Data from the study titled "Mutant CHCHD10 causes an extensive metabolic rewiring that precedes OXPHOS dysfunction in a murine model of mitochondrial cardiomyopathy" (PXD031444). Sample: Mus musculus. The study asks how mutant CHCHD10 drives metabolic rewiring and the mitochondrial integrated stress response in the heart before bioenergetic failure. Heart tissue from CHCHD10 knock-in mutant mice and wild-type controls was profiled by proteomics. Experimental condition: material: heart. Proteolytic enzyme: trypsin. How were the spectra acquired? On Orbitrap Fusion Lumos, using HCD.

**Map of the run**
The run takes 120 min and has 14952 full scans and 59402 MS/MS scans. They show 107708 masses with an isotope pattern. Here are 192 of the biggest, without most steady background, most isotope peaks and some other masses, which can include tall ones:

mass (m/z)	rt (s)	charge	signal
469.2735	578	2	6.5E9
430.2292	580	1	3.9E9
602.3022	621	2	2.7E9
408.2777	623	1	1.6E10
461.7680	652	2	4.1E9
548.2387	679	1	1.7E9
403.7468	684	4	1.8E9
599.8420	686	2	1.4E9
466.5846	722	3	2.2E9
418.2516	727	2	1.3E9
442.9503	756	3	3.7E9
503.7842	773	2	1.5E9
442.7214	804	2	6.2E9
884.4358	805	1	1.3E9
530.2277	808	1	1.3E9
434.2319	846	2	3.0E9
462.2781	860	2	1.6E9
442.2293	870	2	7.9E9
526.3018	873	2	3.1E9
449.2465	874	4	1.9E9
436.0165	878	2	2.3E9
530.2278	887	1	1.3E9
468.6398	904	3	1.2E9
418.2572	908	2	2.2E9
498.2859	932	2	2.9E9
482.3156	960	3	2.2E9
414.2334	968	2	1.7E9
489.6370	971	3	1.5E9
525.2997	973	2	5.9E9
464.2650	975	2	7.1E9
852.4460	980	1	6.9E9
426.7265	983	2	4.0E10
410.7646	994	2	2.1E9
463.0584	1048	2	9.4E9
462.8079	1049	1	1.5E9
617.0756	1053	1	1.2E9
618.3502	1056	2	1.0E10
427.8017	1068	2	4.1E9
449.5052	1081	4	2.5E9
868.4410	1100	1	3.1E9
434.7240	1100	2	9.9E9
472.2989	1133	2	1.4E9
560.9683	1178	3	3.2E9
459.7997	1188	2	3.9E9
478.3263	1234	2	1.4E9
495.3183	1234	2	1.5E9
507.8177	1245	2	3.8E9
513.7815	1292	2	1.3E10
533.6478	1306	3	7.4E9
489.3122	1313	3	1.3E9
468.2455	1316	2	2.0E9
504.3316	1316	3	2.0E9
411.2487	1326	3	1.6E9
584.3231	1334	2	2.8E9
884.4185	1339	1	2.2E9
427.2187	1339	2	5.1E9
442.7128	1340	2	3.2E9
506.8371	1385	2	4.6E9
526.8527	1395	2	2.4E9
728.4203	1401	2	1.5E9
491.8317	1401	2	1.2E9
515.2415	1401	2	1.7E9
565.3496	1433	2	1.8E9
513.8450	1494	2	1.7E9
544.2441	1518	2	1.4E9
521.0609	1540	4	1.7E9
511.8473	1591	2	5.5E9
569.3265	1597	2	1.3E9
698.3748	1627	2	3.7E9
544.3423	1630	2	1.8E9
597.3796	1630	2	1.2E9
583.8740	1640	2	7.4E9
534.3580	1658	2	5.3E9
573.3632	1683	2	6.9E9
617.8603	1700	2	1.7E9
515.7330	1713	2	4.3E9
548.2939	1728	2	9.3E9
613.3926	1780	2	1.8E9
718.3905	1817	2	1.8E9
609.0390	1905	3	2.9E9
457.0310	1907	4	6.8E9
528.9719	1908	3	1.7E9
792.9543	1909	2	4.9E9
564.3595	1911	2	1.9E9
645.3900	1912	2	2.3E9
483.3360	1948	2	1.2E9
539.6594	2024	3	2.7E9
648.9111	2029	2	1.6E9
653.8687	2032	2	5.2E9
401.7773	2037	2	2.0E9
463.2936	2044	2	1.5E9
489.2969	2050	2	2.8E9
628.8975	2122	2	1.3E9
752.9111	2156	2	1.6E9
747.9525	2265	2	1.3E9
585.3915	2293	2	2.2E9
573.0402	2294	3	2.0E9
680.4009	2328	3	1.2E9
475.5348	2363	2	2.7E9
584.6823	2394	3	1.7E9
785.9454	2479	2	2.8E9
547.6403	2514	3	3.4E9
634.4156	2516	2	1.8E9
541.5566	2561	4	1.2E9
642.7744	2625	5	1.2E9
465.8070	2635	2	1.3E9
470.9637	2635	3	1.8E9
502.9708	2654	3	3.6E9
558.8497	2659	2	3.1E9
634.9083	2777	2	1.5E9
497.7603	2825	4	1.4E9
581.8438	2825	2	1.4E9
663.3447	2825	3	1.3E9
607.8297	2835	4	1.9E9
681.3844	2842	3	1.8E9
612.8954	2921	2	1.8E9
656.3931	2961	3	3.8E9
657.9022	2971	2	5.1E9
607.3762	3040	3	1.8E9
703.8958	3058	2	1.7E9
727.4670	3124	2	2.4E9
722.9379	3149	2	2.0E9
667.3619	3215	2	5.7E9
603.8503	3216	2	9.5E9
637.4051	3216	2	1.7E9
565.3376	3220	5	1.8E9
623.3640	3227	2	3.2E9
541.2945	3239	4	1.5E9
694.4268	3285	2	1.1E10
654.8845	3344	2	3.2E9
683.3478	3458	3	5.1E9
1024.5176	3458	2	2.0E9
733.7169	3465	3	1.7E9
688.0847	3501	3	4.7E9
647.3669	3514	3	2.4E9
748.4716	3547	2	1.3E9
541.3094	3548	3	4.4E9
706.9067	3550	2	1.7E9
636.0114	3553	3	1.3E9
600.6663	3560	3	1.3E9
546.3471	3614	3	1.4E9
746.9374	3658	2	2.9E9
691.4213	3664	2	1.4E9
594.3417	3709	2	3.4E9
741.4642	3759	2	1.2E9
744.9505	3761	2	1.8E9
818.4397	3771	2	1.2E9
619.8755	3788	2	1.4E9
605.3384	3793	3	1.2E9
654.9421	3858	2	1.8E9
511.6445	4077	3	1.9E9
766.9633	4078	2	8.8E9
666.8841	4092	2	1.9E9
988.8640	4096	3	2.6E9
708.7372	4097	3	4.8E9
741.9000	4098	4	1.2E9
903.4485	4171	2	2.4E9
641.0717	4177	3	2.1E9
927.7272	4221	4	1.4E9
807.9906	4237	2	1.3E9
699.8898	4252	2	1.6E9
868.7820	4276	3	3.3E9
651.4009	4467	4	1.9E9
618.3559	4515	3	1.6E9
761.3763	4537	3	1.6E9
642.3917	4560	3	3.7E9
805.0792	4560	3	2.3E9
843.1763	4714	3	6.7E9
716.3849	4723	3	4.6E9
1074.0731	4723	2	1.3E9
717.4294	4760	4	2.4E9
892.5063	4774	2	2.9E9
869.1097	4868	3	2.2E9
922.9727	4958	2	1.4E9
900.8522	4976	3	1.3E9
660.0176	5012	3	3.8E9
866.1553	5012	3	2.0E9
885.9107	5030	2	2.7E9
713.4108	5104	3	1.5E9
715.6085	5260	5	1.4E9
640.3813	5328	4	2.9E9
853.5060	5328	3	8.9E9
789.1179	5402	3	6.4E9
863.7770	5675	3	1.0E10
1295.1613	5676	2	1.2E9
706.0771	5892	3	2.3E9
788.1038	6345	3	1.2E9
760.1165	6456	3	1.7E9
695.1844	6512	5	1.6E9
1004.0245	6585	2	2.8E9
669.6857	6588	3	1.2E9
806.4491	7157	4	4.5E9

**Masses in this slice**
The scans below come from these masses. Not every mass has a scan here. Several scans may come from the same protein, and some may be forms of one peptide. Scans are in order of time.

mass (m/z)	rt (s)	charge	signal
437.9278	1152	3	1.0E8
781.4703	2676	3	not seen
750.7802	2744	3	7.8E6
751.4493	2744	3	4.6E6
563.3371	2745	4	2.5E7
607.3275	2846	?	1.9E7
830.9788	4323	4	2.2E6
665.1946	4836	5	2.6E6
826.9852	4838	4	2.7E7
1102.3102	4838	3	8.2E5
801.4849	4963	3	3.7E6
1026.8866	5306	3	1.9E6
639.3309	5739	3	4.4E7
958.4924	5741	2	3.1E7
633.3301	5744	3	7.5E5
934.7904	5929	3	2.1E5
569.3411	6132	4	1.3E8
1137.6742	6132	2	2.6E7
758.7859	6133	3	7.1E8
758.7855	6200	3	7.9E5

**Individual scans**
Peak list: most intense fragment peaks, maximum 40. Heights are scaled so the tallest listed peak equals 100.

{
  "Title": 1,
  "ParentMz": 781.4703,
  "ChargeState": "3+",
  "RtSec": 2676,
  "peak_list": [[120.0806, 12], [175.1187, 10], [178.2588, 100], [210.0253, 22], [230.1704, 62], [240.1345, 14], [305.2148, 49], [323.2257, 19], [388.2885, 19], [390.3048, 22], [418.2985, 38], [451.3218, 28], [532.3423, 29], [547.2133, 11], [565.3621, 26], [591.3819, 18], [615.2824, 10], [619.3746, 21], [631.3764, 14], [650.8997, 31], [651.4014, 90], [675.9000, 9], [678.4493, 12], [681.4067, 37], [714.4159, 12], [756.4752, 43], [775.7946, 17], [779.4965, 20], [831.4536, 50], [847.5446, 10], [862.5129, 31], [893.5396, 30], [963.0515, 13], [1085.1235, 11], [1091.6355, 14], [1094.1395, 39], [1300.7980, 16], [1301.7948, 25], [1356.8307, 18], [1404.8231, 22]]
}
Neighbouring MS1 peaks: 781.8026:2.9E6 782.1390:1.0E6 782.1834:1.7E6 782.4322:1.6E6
Peptide call: [TMTpro]-INSPN[Deamidated]SK[TMTpro]VNTLNK[TMTpro]
How sure: 0.99
Runners-up: none in contention
Explained peaks: 305.2148: intact tag, 390.3048: a1, 418.2985: b1, 451.3218: y1, 532.3423: b2, 565.3621: y2, 591.3819: a3, 619.3746: b3, 675.9000: b7(2+), 678.4493: y3, 756.4752: y8(2+), 775.7946: precursor-NH3(3+), 779.4965: y4, 831.4536: b5, 862.5129: y10(2+), 893.5396: y5, 963.0515: y12(2+)

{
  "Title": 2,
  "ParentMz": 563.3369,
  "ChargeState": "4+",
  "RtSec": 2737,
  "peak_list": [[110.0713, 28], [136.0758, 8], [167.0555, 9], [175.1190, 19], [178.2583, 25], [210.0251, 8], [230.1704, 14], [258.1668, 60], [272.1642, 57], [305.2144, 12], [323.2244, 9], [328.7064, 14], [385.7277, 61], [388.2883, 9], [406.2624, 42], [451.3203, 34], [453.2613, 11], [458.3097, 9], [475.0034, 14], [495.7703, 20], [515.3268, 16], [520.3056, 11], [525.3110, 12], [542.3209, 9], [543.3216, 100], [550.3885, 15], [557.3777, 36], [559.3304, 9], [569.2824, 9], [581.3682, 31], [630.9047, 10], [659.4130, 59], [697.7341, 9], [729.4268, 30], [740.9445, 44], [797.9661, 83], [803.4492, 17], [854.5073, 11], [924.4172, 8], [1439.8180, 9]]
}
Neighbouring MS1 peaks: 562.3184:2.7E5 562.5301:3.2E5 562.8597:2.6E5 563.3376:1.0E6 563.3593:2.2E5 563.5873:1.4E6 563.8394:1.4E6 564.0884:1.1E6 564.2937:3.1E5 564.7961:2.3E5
Peptide call: [TMTpro]-THINYGVK[TMTpro]GDVAVIR
How sure: 0.99
Runners-up: none in contention
Explained peaks: 110.0713: immonium H, 136.0758: immonium Y, 175.1190: y1, 272.1642: b2(2+), 305.2144: intact tag, 328.7064: b3(2+), 385.7277: b4(2+), 406.2624: b1, 458.3097: y4, 495.7703: b6(2+), 515.3268: a2, 525.3110: b2-H2O, 543.3216: b2, 557.3777: y5, 581.3682: y8(2+), 630.9047: y9(2+), 659.4130: y10(2+), 729.4268: y7, 740.9445: y11(2+), 797.9661: y12(2+), 854.5073: y13(2+)

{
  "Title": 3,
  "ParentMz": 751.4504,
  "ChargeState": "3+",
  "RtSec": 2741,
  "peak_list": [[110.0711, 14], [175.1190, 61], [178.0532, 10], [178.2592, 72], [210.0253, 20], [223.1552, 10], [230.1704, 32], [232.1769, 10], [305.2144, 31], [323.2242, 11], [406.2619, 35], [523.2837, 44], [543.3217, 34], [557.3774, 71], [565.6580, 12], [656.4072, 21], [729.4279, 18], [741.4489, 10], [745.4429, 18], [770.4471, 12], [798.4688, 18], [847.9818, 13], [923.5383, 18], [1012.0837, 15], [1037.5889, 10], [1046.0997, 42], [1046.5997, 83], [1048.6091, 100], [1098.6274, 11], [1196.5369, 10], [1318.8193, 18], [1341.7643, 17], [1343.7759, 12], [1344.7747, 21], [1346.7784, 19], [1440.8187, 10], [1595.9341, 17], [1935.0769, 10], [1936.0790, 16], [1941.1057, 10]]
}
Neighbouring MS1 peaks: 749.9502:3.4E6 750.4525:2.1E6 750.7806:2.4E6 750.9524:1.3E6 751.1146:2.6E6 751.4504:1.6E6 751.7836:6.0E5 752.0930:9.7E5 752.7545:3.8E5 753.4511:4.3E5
Peptide call: [TMTpro]-THINYGVK[TMTpro]GDVAVIR selected as M+2
How sure: 0.99
Runners-up: none in contention
Explained peaks: 110.0711: immonium H, 175.1190: y1, 305.2144: intact tag, 406.2619: b1, 543.3217: b2, 557.3774: y5, 656.4072: b3, 729.4279: y7, 770.4471: b4

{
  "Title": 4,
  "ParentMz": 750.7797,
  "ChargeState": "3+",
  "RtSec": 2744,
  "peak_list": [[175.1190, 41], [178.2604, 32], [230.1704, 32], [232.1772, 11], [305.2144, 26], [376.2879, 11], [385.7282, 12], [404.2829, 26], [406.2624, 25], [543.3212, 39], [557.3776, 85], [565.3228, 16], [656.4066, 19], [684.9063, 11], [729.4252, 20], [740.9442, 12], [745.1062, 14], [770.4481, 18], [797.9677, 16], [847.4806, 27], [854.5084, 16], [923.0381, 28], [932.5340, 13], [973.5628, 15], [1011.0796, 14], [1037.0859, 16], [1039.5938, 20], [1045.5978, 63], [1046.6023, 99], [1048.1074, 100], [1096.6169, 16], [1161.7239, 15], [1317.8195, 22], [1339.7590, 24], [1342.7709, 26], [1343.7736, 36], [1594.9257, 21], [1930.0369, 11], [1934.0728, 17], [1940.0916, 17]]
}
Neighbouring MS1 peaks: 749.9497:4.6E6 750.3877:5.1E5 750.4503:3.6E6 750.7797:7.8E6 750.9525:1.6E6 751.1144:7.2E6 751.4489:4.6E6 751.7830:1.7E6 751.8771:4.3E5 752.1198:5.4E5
The same neutral mass as scan 2, in a different charge state and at about the same time. Shared peaks include that scan's b2, b4(2+), y1, y5, y7, y11(2+), y12(2+) and y13(2+).
Peptide call: [TMTpro]-THINYGVK[TMTpro]GDVAVIR
How sure: 0.99
Runners-up: none in contention
Explained peaks: 175.1190: y1, 305.2144: intact tag, 385.7282: b4(2+), 406.2624: b1, 543.3212: b2, 557.3776: y5, 656.4066: b3, 729.4252: y7, 740.9442: y11(2+), 745.1062: precursor-NH3(3+), 770.4481: b4, 797.9677: y12(2+), 847.4806: b10(2+), 854.5084: y13(2+), 923.0381: y14(2+), 932.5340: b12(2+), 973.5628: b13-NH3(2+), 1161.7239: y8, 1317.8195: y10, 1594.9257: y12

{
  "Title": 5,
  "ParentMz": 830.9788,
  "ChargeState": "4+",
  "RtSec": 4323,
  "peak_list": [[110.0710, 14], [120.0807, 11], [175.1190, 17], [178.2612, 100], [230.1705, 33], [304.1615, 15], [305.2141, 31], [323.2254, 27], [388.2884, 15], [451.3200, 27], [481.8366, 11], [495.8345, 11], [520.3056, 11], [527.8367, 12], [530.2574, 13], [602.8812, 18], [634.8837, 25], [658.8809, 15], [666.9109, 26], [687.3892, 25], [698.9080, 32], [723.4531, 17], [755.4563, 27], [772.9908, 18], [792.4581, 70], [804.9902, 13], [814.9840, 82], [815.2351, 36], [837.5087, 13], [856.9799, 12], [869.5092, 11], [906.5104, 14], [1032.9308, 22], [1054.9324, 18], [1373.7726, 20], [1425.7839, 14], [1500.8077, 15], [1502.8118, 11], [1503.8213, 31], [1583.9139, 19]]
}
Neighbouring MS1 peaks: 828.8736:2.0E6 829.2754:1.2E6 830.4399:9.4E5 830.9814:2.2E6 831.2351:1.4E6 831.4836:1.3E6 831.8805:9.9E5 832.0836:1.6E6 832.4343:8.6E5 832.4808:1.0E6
Peptide call: [TMTpro]-K[TMTpro]M[Oxidation]GLVDQLVEPLGPGIK[TMTpro]SPEER
How sure: 0.90
Runners-up: none in contention
Explained peaks: 175.1190: y1, 304.1615: y2, 305.2141: intact tag, 527.8367: b4(2+), 530.2574: y4, 634.8837: b6(2+), 658.8809: y9(2+), 687.3892: y10(2+), 698.9080: b7(2+), 755.4563: b8(2+), 792.4581: y12(2+), 804.9902: b9(2+), 814.9840: precursor-CH4SO(4+), 815.2351: precursor-CH4SO(4+)+i, 856.9799: y13(2+), 869.5092: b10(2+), 906.5104: y14(2+), 1373.7726: y10, 1583.9139: y12

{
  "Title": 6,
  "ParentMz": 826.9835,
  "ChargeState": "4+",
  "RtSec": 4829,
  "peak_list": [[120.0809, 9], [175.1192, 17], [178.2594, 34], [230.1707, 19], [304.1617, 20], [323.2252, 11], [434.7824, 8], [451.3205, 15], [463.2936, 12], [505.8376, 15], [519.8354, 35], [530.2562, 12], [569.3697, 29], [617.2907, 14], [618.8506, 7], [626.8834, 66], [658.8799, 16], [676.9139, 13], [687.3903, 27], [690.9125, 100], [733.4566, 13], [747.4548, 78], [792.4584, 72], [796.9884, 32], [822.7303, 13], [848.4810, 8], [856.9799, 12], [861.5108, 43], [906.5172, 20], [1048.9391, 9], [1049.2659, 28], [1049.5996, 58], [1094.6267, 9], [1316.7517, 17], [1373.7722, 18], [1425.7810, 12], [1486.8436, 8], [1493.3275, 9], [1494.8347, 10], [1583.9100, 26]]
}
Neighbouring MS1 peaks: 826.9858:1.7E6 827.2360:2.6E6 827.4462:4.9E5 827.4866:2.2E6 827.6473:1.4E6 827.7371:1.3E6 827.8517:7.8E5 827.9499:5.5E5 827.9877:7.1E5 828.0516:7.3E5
Relative to scan 5, this peptide measures about 15.98 Da lighter. Recurring here: scan 5's y4, y9(2+), y10, y10(2+), y12, y12(2+), y13(2+) and y14(2+). Moved by the same mass, divided by the ion's charge: that scan's b4(2+) to 519.8354, b6(2+) to 626.8834, b7(2+) to 690.9125, b8(2+) to 747.4548, b9(2+) to 796.9884.
Peptide call: [TMTpro]-K[TMTpro]MGLVDQLVEPLGPGIK[TMTpro]SPEER
How sure: 0.99
Runners-up: none in contention
Explained peaks: 175.1192: y1, 304.1617: y2, 434.7824: b2(2+), 463.2936: b3(2+), 519.8354: b4(2+), 530.2562: y4, 569.3697: b5(2+), 617.2907: y5, 626.8834: b6(2+), 658.8799: y9(2+), 687.3903: y10(2+), 690.9125: b7(2+), 747.4548: b8(2+), 792.4584: y12(2+), 796.9884: b9(2+), 822.7303: precursor-NH3(4+), 856.9799: y13(2+), 861.5108: b10(2+), 906.5172: y14(2+), 1049.5996: y6, 1316.7517: y9, 1373.7722: y10, 1486.8436: y11, 1583.9100: y12

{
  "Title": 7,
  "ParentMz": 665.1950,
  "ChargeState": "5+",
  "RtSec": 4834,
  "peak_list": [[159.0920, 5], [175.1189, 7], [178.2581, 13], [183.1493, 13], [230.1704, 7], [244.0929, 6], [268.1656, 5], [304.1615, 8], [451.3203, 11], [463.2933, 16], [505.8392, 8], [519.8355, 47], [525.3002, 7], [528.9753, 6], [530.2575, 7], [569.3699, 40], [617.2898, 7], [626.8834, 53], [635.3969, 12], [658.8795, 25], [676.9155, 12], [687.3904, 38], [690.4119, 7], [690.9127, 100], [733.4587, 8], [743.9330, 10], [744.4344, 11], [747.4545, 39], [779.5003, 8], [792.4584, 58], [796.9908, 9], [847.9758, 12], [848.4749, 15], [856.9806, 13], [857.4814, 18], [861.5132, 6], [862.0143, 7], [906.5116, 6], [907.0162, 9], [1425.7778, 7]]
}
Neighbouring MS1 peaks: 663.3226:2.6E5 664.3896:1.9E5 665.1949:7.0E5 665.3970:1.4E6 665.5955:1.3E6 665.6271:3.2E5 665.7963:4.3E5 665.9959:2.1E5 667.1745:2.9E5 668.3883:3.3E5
Peptide call: [TMTpro]-K[TMTpro]MGLVDQLVEP[Oxidation]LGPGIK[TMTpro]SPEER selected as M+1
How sure: 0.90
Runners-up: none in contention
Explained peaks: 175.1189: y1, 244.0929: internal DQ, 268.1656: internal LGP, 304.1615: y2, 463.2933: b3(2+), 519.8355: b4(2+), 525.3002: y6(2+), 530.2575: y4, 569.3699: b5(2+), 617.2898: y5, 626.8834: b6(2+), 658.8795: y9(2+), 687.3904: y10(2+), 690.9127: b7(2+), 743.9330: y11(2+), 744.4344: y11(2+)+i, 747.4545: b8(2+), 796.9908: b9(2+), 861.5132: b10(2+), 862.0143: b10(2+)+i

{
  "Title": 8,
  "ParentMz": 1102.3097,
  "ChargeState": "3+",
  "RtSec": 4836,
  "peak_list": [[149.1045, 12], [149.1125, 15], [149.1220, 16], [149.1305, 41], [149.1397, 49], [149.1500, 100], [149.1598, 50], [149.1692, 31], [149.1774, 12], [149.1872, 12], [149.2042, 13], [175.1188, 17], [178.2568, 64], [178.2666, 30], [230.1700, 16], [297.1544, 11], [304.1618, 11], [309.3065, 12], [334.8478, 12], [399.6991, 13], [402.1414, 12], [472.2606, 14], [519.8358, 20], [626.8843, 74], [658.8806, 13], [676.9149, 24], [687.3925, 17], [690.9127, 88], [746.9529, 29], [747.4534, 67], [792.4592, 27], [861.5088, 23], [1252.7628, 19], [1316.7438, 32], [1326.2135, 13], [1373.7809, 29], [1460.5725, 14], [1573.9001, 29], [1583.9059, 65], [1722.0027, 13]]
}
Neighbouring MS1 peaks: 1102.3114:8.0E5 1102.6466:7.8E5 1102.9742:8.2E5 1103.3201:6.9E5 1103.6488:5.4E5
Same neutral mass as scan 6, in a different charge state and at about the same time. Recurring here: scan 6's y1, y2, y9, y9(2+), y10, y10(2+), y12 and y12(2+).
Peptide call: [TMTpro]-K[TMTpro]MGLVDQLVEPLGPGIK[TMTpro]SPEER
How sure: 0.90
Runners-up: none in contention
Explained peaks: 175.1188: y1, 304.1618: y2, 519.8358: b4(2+), 626.8843: b6(2+), 658.8806: y9(2+), 687.3925: y10(2+), 690.9127: b7(2+), 747.4534: b8(2+), 792.4592: y12(2+), 861.5088: b10(2+), 1252.7628: b6, 1316.7438: y9, 1373.7809: y10, 1583.9059: y12, 1722.0027: b10

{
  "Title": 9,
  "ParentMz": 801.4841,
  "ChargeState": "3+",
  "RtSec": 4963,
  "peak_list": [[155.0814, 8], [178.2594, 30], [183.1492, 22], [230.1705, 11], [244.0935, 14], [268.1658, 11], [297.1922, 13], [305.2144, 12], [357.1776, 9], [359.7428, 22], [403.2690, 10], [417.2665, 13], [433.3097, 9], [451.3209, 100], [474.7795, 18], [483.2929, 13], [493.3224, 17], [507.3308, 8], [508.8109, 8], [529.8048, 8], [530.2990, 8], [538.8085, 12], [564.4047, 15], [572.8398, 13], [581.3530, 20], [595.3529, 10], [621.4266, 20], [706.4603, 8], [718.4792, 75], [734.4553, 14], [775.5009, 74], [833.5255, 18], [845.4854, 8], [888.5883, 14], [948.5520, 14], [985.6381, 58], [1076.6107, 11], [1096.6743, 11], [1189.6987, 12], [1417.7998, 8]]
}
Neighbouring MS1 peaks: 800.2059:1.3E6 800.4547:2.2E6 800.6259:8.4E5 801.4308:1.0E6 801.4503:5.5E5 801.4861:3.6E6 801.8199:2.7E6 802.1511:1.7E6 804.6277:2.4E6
Peptide call: K[TMTpro]MGLVDQLVEPLGPGIK[TMTpro]
How sure: 0.60
Runners-up: [TMTpro]-KMGLVDQLVEPLGPGIK[TMTpro] 0.40
The fragments leave the site open.
Explained peaks (top candidate): 155.0814: internal GP, 244.0935: internal DQ, 268.1658: internal PLG, 305.2144: intact tag, 357.1776: internal DQL, 359.7428: y4(2+), 417.2665: b5(2+), 433.3097: y1-H2O, 451.3209: y1, 474.7795: b6(2+), 493.3224: y7(2+), 529.8048: b7-H2O(2+), 530.2990: b7-NH3(2+), 538.8085: b7(2+), 564.4047: y2, 595.3529: b8(2+), 621.4266: y3, 706.4603: a4, 718.4792: y4, 734.4553: b4, 775.5009: y5, 833.5255: b5, 888.5883: y6, 948.5520: b6, 985.6381: y7, 1076.6107: b7, 1096.6743: y8-H2O, 1189.6987: b8, 1417.7998: b10

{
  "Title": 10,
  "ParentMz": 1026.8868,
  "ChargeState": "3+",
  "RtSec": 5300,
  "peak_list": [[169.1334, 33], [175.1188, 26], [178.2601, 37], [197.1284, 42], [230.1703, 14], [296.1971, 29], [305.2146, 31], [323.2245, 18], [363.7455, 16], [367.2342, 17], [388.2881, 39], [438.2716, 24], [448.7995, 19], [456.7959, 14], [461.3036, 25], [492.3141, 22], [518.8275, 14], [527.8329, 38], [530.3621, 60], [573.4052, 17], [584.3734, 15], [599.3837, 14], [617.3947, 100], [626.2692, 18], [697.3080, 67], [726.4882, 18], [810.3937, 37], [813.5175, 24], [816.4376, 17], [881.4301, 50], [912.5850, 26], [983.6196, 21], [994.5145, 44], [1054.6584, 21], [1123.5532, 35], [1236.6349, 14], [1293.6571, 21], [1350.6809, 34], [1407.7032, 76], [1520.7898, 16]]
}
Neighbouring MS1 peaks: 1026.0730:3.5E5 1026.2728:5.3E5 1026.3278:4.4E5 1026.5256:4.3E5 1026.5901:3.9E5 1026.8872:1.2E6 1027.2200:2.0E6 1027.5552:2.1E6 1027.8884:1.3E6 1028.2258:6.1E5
Peptide call: SPK[TMTpro]PVVAAISGSC[Carbamidomethyl]LGGGLELAIAC[Carbamidomethyl]QYR
How sure: 0.99
Runners-up: none in contention
Explained peaks: 169.1334: internal PV-CO, 175.1188: y1, 197.1284: internal PV, 296.1971: internal PVV, 305.2146: intact tag, 367.2342: internal PVVA, 438.2716: internal PVVAA, 456.7959: b6(2+), 492.3141: b7(2+), 518.8275: b8-H2O(2+), 527.8329: b8(2+), 530.3621: internal PK[TMTpro], 584.3734: b9(2+), 599.3837: b3-H2O, 617.3947: b3, 626.2692: y4, 697.3080: y5, 726.4882: internal PK[TMTpro]PV, 810.3937: y6, 813.5175: b5, 881.4301: y7, 912.5850: b6, 983.6196: b7, 994.5145: y8, 1054.6584: b8, 1123.5532: y9, 1236.6349: y10, 1293.6571: y11, 1350.6809: y12, 1407.7032: y13, 1520.7898: y14

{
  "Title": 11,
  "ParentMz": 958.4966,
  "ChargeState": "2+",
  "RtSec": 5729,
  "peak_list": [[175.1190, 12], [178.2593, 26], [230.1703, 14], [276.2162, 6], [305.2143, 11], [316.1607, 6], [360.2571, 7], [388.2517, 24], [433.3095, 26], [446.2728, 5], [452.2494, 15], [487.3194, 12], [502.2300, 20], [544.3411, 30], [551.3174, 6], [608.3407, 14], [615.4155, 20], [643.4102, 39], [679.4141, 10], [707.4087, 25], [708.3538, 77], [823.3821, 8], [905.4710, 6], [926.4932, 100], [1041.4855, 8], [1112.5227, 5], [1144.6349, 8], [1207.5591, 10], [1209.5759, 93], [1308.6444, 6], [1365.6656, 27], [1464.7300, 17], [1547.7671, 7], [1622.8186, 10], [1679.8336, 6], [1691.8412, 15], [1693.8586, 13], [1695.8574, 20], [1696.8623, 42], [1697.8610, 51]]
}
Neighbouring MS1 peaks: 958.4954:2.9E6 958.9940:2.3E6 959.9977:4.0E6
Peptide call: [TMTpro]-M[Oxidation]VGVPAAFDMMLTGR
How sure: 0.99
Runners-up: none in contention
Explained peaks: 175.1190: y1, 305.2143: intact tag, 316.1607: y3-NH3, 446.2728: y4, 452.2494: b1, 487.3194: b2-CH4SO, 502.2300: internal PAAFD, 544.3411: b3-CH4SO, 551.3174: b2, 608.3407: b3, 643.4102: b4-CH4SO, 679.4141: a4, 707.4087: b4, 708.3538: y6, 823.3821: y7, 926.4932: precursor-CH4SO(2+), 1041.4855: y9, 1112.5227: y10, 1144.6349: b9-CH4SO, 1209.5759: y11, 1308.6444: y12, 1365.6656: y13, 1464.7300: y14

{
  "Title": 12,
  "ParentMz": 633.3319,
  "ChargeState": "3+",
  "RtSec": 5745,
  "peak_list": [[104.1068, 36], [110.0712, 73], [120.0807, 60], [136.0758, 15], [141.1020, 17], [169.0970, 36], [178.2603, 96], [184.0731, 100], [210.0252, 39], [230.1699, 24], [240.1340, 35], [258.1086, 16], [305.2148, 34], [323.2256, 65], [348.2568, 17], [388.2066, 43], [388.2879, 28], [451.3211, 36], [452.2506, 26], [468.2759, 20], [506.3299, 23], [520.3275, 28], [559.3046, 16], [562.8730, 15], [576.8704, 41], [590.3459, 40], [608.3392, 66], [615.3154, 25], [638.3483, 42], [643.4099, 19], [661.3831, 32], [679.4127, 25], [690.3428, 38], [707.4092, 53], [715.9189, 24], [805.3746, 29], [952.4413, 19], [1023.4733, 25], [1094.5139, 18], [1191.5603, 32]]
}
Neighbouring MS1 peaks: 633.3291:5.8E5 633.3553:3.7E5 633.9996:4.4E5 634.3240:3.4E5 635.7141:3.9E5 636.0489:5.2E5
Against scan 11, this peptide measures about 18.00 Da lighter. The peaks in common include that scan's b1, b3 and b4. Moved by the same mass: that scan's y6 to 690.3428, y7 to 805.3746, y9 to 1023.4733, y10 to 1094.5139, y11 to 1191.5603.
Peptide call: [TMTpro]-M[Oxidation]VGVPAAFDMMLT[Dehydrated]GR
How sure: 0.85
Runners-up: none in contention
Explained peaks: 120.0807: immonium F, 240.1340: internal PAA, 305.2148: intact tag, 452.2506: b1, 559.3046: y5, 608.3392: b3, 643.4099: b4-CH4SO, 679.4127: a4, 690.3428: y6, 707.4092: b4, 805.3746: y7, 952.4413: y8, 1023.4733: y9, 1094.5139: y10, 1191.5603: y11

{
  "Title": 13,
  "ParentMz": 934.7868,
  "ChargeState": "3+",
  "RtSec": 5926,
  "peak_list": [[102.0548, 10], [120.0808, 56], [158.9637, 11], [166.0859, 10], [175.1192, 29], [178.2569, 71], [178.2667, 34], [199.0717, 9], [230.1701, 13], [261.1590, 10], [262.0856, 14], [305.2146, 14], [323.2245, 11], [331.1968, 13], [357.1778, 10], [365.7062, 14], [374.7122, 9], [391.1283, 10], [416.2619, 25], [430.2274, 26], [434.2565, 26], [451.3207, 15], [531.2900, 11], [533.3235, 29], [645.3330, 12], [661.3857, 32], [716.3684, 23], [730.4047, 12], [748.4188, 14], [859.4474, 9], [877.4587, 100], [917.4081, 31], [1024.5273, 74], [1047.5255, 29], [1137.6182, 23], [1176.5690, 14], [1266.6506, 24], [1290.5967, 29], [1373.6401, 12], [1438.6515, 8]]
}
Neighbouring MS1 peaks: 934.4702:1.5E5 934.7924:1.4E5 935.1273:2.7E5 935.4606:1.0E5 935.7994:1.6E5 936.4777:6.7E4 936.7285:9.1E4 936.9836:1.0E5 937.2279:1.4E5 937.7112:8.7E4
Peptide call: [TMTpro]-EVQSEFIEVM[Oxidation]NEIW[Dioxidation]ANDQIR
How sure: 0.90
Runners-up: none in contention
Explained peaks: 102.0548: immonium E, 120.0808: immonium F, 175.1192: y1, 261.1590: internal FI, 262.0856: internal M[Oxidation]N, 305.2146: intact tag, 357.1778: internal NEI, 391.1283: internal M[Oxidation]NE, 416.2619: y3, 434.2565: b1, 531.2900: y4, 533.3235: b2, 645.3330: y5, 661.3857: b3, 716.3684: y6, 730.4047: b4-H2O, 748.4188: b4, 859.4474: b5-H2O, 877.4587: b5, 917.4081: y7-NH3, 1024.5273: b6, 1047.5255: y8, 1137.6182: b7, 1176.5690: y9, 1266.6506: b8, 1290.5967: y10, 1373.6401: y11-CH4SO

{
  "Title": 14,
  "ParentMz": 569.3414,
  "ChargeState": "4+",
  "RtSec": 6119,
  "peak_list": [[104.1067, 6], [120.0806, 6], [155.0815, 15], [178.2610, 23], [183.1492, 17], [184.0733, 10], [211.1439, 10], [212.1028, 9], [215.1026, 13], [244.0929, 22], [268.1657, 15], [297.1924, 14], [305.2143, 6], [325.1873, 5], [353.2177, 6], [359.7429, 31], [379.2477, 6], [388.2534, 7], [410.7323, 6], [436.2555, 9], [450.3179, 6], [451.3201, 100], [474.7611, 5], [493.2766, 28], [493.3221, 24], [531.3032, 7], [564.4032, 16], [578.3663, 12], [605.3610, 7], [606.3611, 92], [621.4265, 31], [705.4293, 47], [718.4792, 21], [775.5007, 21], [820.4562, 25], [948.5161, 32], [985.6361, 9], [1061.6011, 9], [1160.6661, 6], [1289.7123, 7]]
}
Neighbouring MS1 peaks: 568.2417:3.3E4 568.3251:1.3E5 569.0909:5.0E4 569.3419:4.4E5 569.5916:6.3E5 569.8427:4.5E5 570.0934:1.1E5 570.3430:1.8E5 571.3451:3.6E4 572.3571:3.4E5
Peptide call: [TMTpro]-MGLVDQLVEPLGPGIK[TMTpro]
How sure: 0.99
Runners-up: none in contention
Explained peaks: 155.0815: internal GP, 183.1492: internal PL-CO, 211.1439: internal PL, 212.1028: internal GPG, 215.1026: internal VD, 244.0929: internal DQ, 268.1657: internal PLG, 305.2143: intact tag, 325.1873: internal LGPG, 359.7429: y4(2+), 388.2534: y5(2+), 436.2555: b1, 451.3201: y1, 493.2766: b2, 493.3221: y7(2+), 564.4032: y2, 578.3663: a3, 606.3611: b3, 621.4265: y3, 705.4293: b4, 718.4792: y4, 775.5007: y5, 820.4562: b5, 948.5161: b6, 985.6361: y7, 1061.6011: b7, 1160.6661: b8, 1289.7123: b9

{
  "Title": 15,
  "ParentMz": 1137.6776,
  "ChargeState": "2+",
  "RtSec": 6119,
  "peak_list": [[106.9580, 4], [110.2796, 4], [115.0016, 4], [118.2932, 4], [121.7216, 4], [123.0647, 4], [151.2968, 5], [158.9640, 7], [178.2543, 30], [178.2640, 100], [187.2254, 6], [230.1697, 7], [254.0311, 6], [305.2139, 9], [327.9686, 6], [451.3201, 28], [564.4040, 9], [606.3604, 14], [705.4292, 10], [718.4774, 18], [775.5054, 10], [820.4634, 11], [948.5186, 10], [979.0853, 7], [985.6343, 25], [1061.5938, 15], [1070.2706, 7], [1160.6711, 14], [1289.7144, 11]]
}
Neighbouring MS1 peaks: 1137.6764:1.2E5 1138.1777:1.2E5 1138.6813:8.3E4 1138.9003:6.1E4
Same neutral mass as scan 14, at another charge and at about the same time. Shared peaks include scan 14's b7, b8, b9, y1, y2, y4, y5 and y7.
Peptide call: [TMTpro]-MGLVDQLVEPLGPGIK[TMTpro]
How sure: 0.99
Runners-up: none in contention
Explained peaks: 305.2139: intact tag, 451.3201: y1, 564.4040: y2, 606.3604: b3, 705.4292: b4, 718.4774: y4, 775.5054: y5, 820.4634: b5, 948.5186: b6, 985.6343: y7, 1061.5938: b7, 1160.6711: b8, 1289.7144: b9

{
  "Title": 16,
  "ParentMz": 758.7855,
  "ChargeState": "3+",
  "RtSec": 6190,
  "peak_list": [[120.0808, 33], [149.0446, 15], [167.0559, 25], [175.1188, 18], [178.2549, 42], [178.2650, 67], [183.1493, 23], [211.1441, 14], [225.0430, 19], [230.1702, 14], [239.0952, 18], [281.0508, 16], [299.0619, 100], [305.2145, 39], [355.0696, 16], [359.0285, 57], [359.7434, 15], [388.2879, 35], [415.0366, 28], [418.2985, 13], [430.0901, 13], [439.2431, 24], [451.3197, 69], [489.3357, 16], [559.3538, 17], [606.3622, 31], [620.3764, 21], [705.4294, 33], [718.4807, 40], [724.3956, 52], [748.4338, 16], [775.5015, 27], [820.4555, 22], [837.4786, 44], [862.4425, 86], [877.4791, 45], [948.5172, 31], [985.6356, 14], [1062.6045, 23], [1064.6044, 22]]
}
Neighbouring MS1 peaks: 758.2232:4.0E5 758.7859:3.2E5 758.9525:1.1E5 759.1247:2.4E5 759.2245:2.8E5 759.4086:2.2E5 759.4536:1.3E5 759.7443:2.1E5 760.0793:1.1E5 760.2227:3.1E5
The same neutral mass as scan 14, in a different charge state. Shared peaks include scan 14's b4, b5, b6, y1, y4, y4(2+), y5 and y7.
Peptide call: [TMTpro]-MGLVDQLVEPLGPGIK[TMTpro]
How sure: 0.99
Runners-up: none in contention
Explained peaks: 305.2145: intact tag, 359.7434: y4(2+), 451.3197: y1, 606.3622: b3, 705.4294: b4, 718.4807: y4, 775.5015: y5, 820.4555: b5, 948.5172: b6, 985.6356: y7

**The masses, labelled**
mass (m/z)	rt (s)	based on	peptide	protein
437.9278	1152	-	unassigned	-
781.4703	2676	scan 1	[TMTpro]-INSPN[Deamidated]SK[TMTpro]VNTLNK[TMTpro]	Hadha
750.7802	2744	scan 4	[TMTpro]-THINYGVK[TMTpro]GDVAVIR	Hadha
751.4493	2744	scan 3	[TMTpro]-THINYGVK[TMTpro]GDVAVIR selected as M+2	Hadha
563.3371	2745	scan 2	[TMTpro]-THINYGVK[TMTpro]GDVAVIR	Hadha
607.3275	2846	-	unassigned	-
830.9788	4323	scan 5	[TMTpro]-K[TMTpro]M[Oxidation]GLVDQLVEPLGPGIK[TMTpro]SPEER	Hadha
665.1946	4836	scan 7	[TMTpro]-K[TMTpro]MGLVDQLVEP[Oxidation]LGPGIK[TMTpro]SPEER selected as M+1	Hadha
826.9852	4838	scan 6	[TMTpro]-K[TMTpro]MGLVDQLVEPLGPGIK[TMTpro]SPEER	Hadha
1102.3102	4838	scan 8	[TMTpro]-K[TMTpro]MGLVDQLVEPLGPGIK[TMTpro]SPEER	Hadha
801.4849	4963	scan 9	K[TMTpro]MGLVDQLVEPLGPGIK[TMTpro] (site uncertain)	Hadha
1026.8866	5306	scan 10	SPK[TMTpro]PVVAAISGSC[Carbamidomethyl]LGGGLELAIAC[Carbamidomethyl]QYR	Hadha
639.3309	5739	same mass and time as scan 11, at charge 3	[TMTpro]-M[Oxidation]VGVPAAFDMMLTGR	Hadha
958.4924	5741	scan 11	[TMTpro]-M[Oxidation]VGVPAAFDMMLTGR	Hadha
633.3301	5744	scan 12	[TMTpro]-M[Oxidation]VGVPAAFDMMLT[Dehydrated]GR	Hadha
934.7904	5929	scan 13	[TMTpro]-EVQSEFIEVM[Oxidation]NEIW[Dioxidation]ANDQIR	Hadha
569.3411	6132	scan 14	[TMTpro]-MGLVDQLVEPLGPGIK[TMTpro]	Hadha
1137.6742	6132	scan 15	[TMTpro]-MGLVDQLVEPLGPGIK[TMTpro]	Hadha
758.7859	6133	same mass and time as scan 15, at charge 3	[TMTpro]-MGLVDQLVEPLGPGIK[TMTpro]	Hadha
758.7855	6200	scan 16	[TMTpro]-MGLVDQLVEPLGPGIK[TMTpro]	Hadha

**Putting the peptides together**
- Scans 1, 2, 3, 4, 5, 6, 7, 8, 9, 10, 11, 12, 13, 14, 15 and 16: 8 peptides of Trifunctional enzyme subunit alpha, mitochondrial (Hadha, Q8BMS1). These scans cover residues 39-86, 133-159, 191-205 and 214-235 of its 763 residues.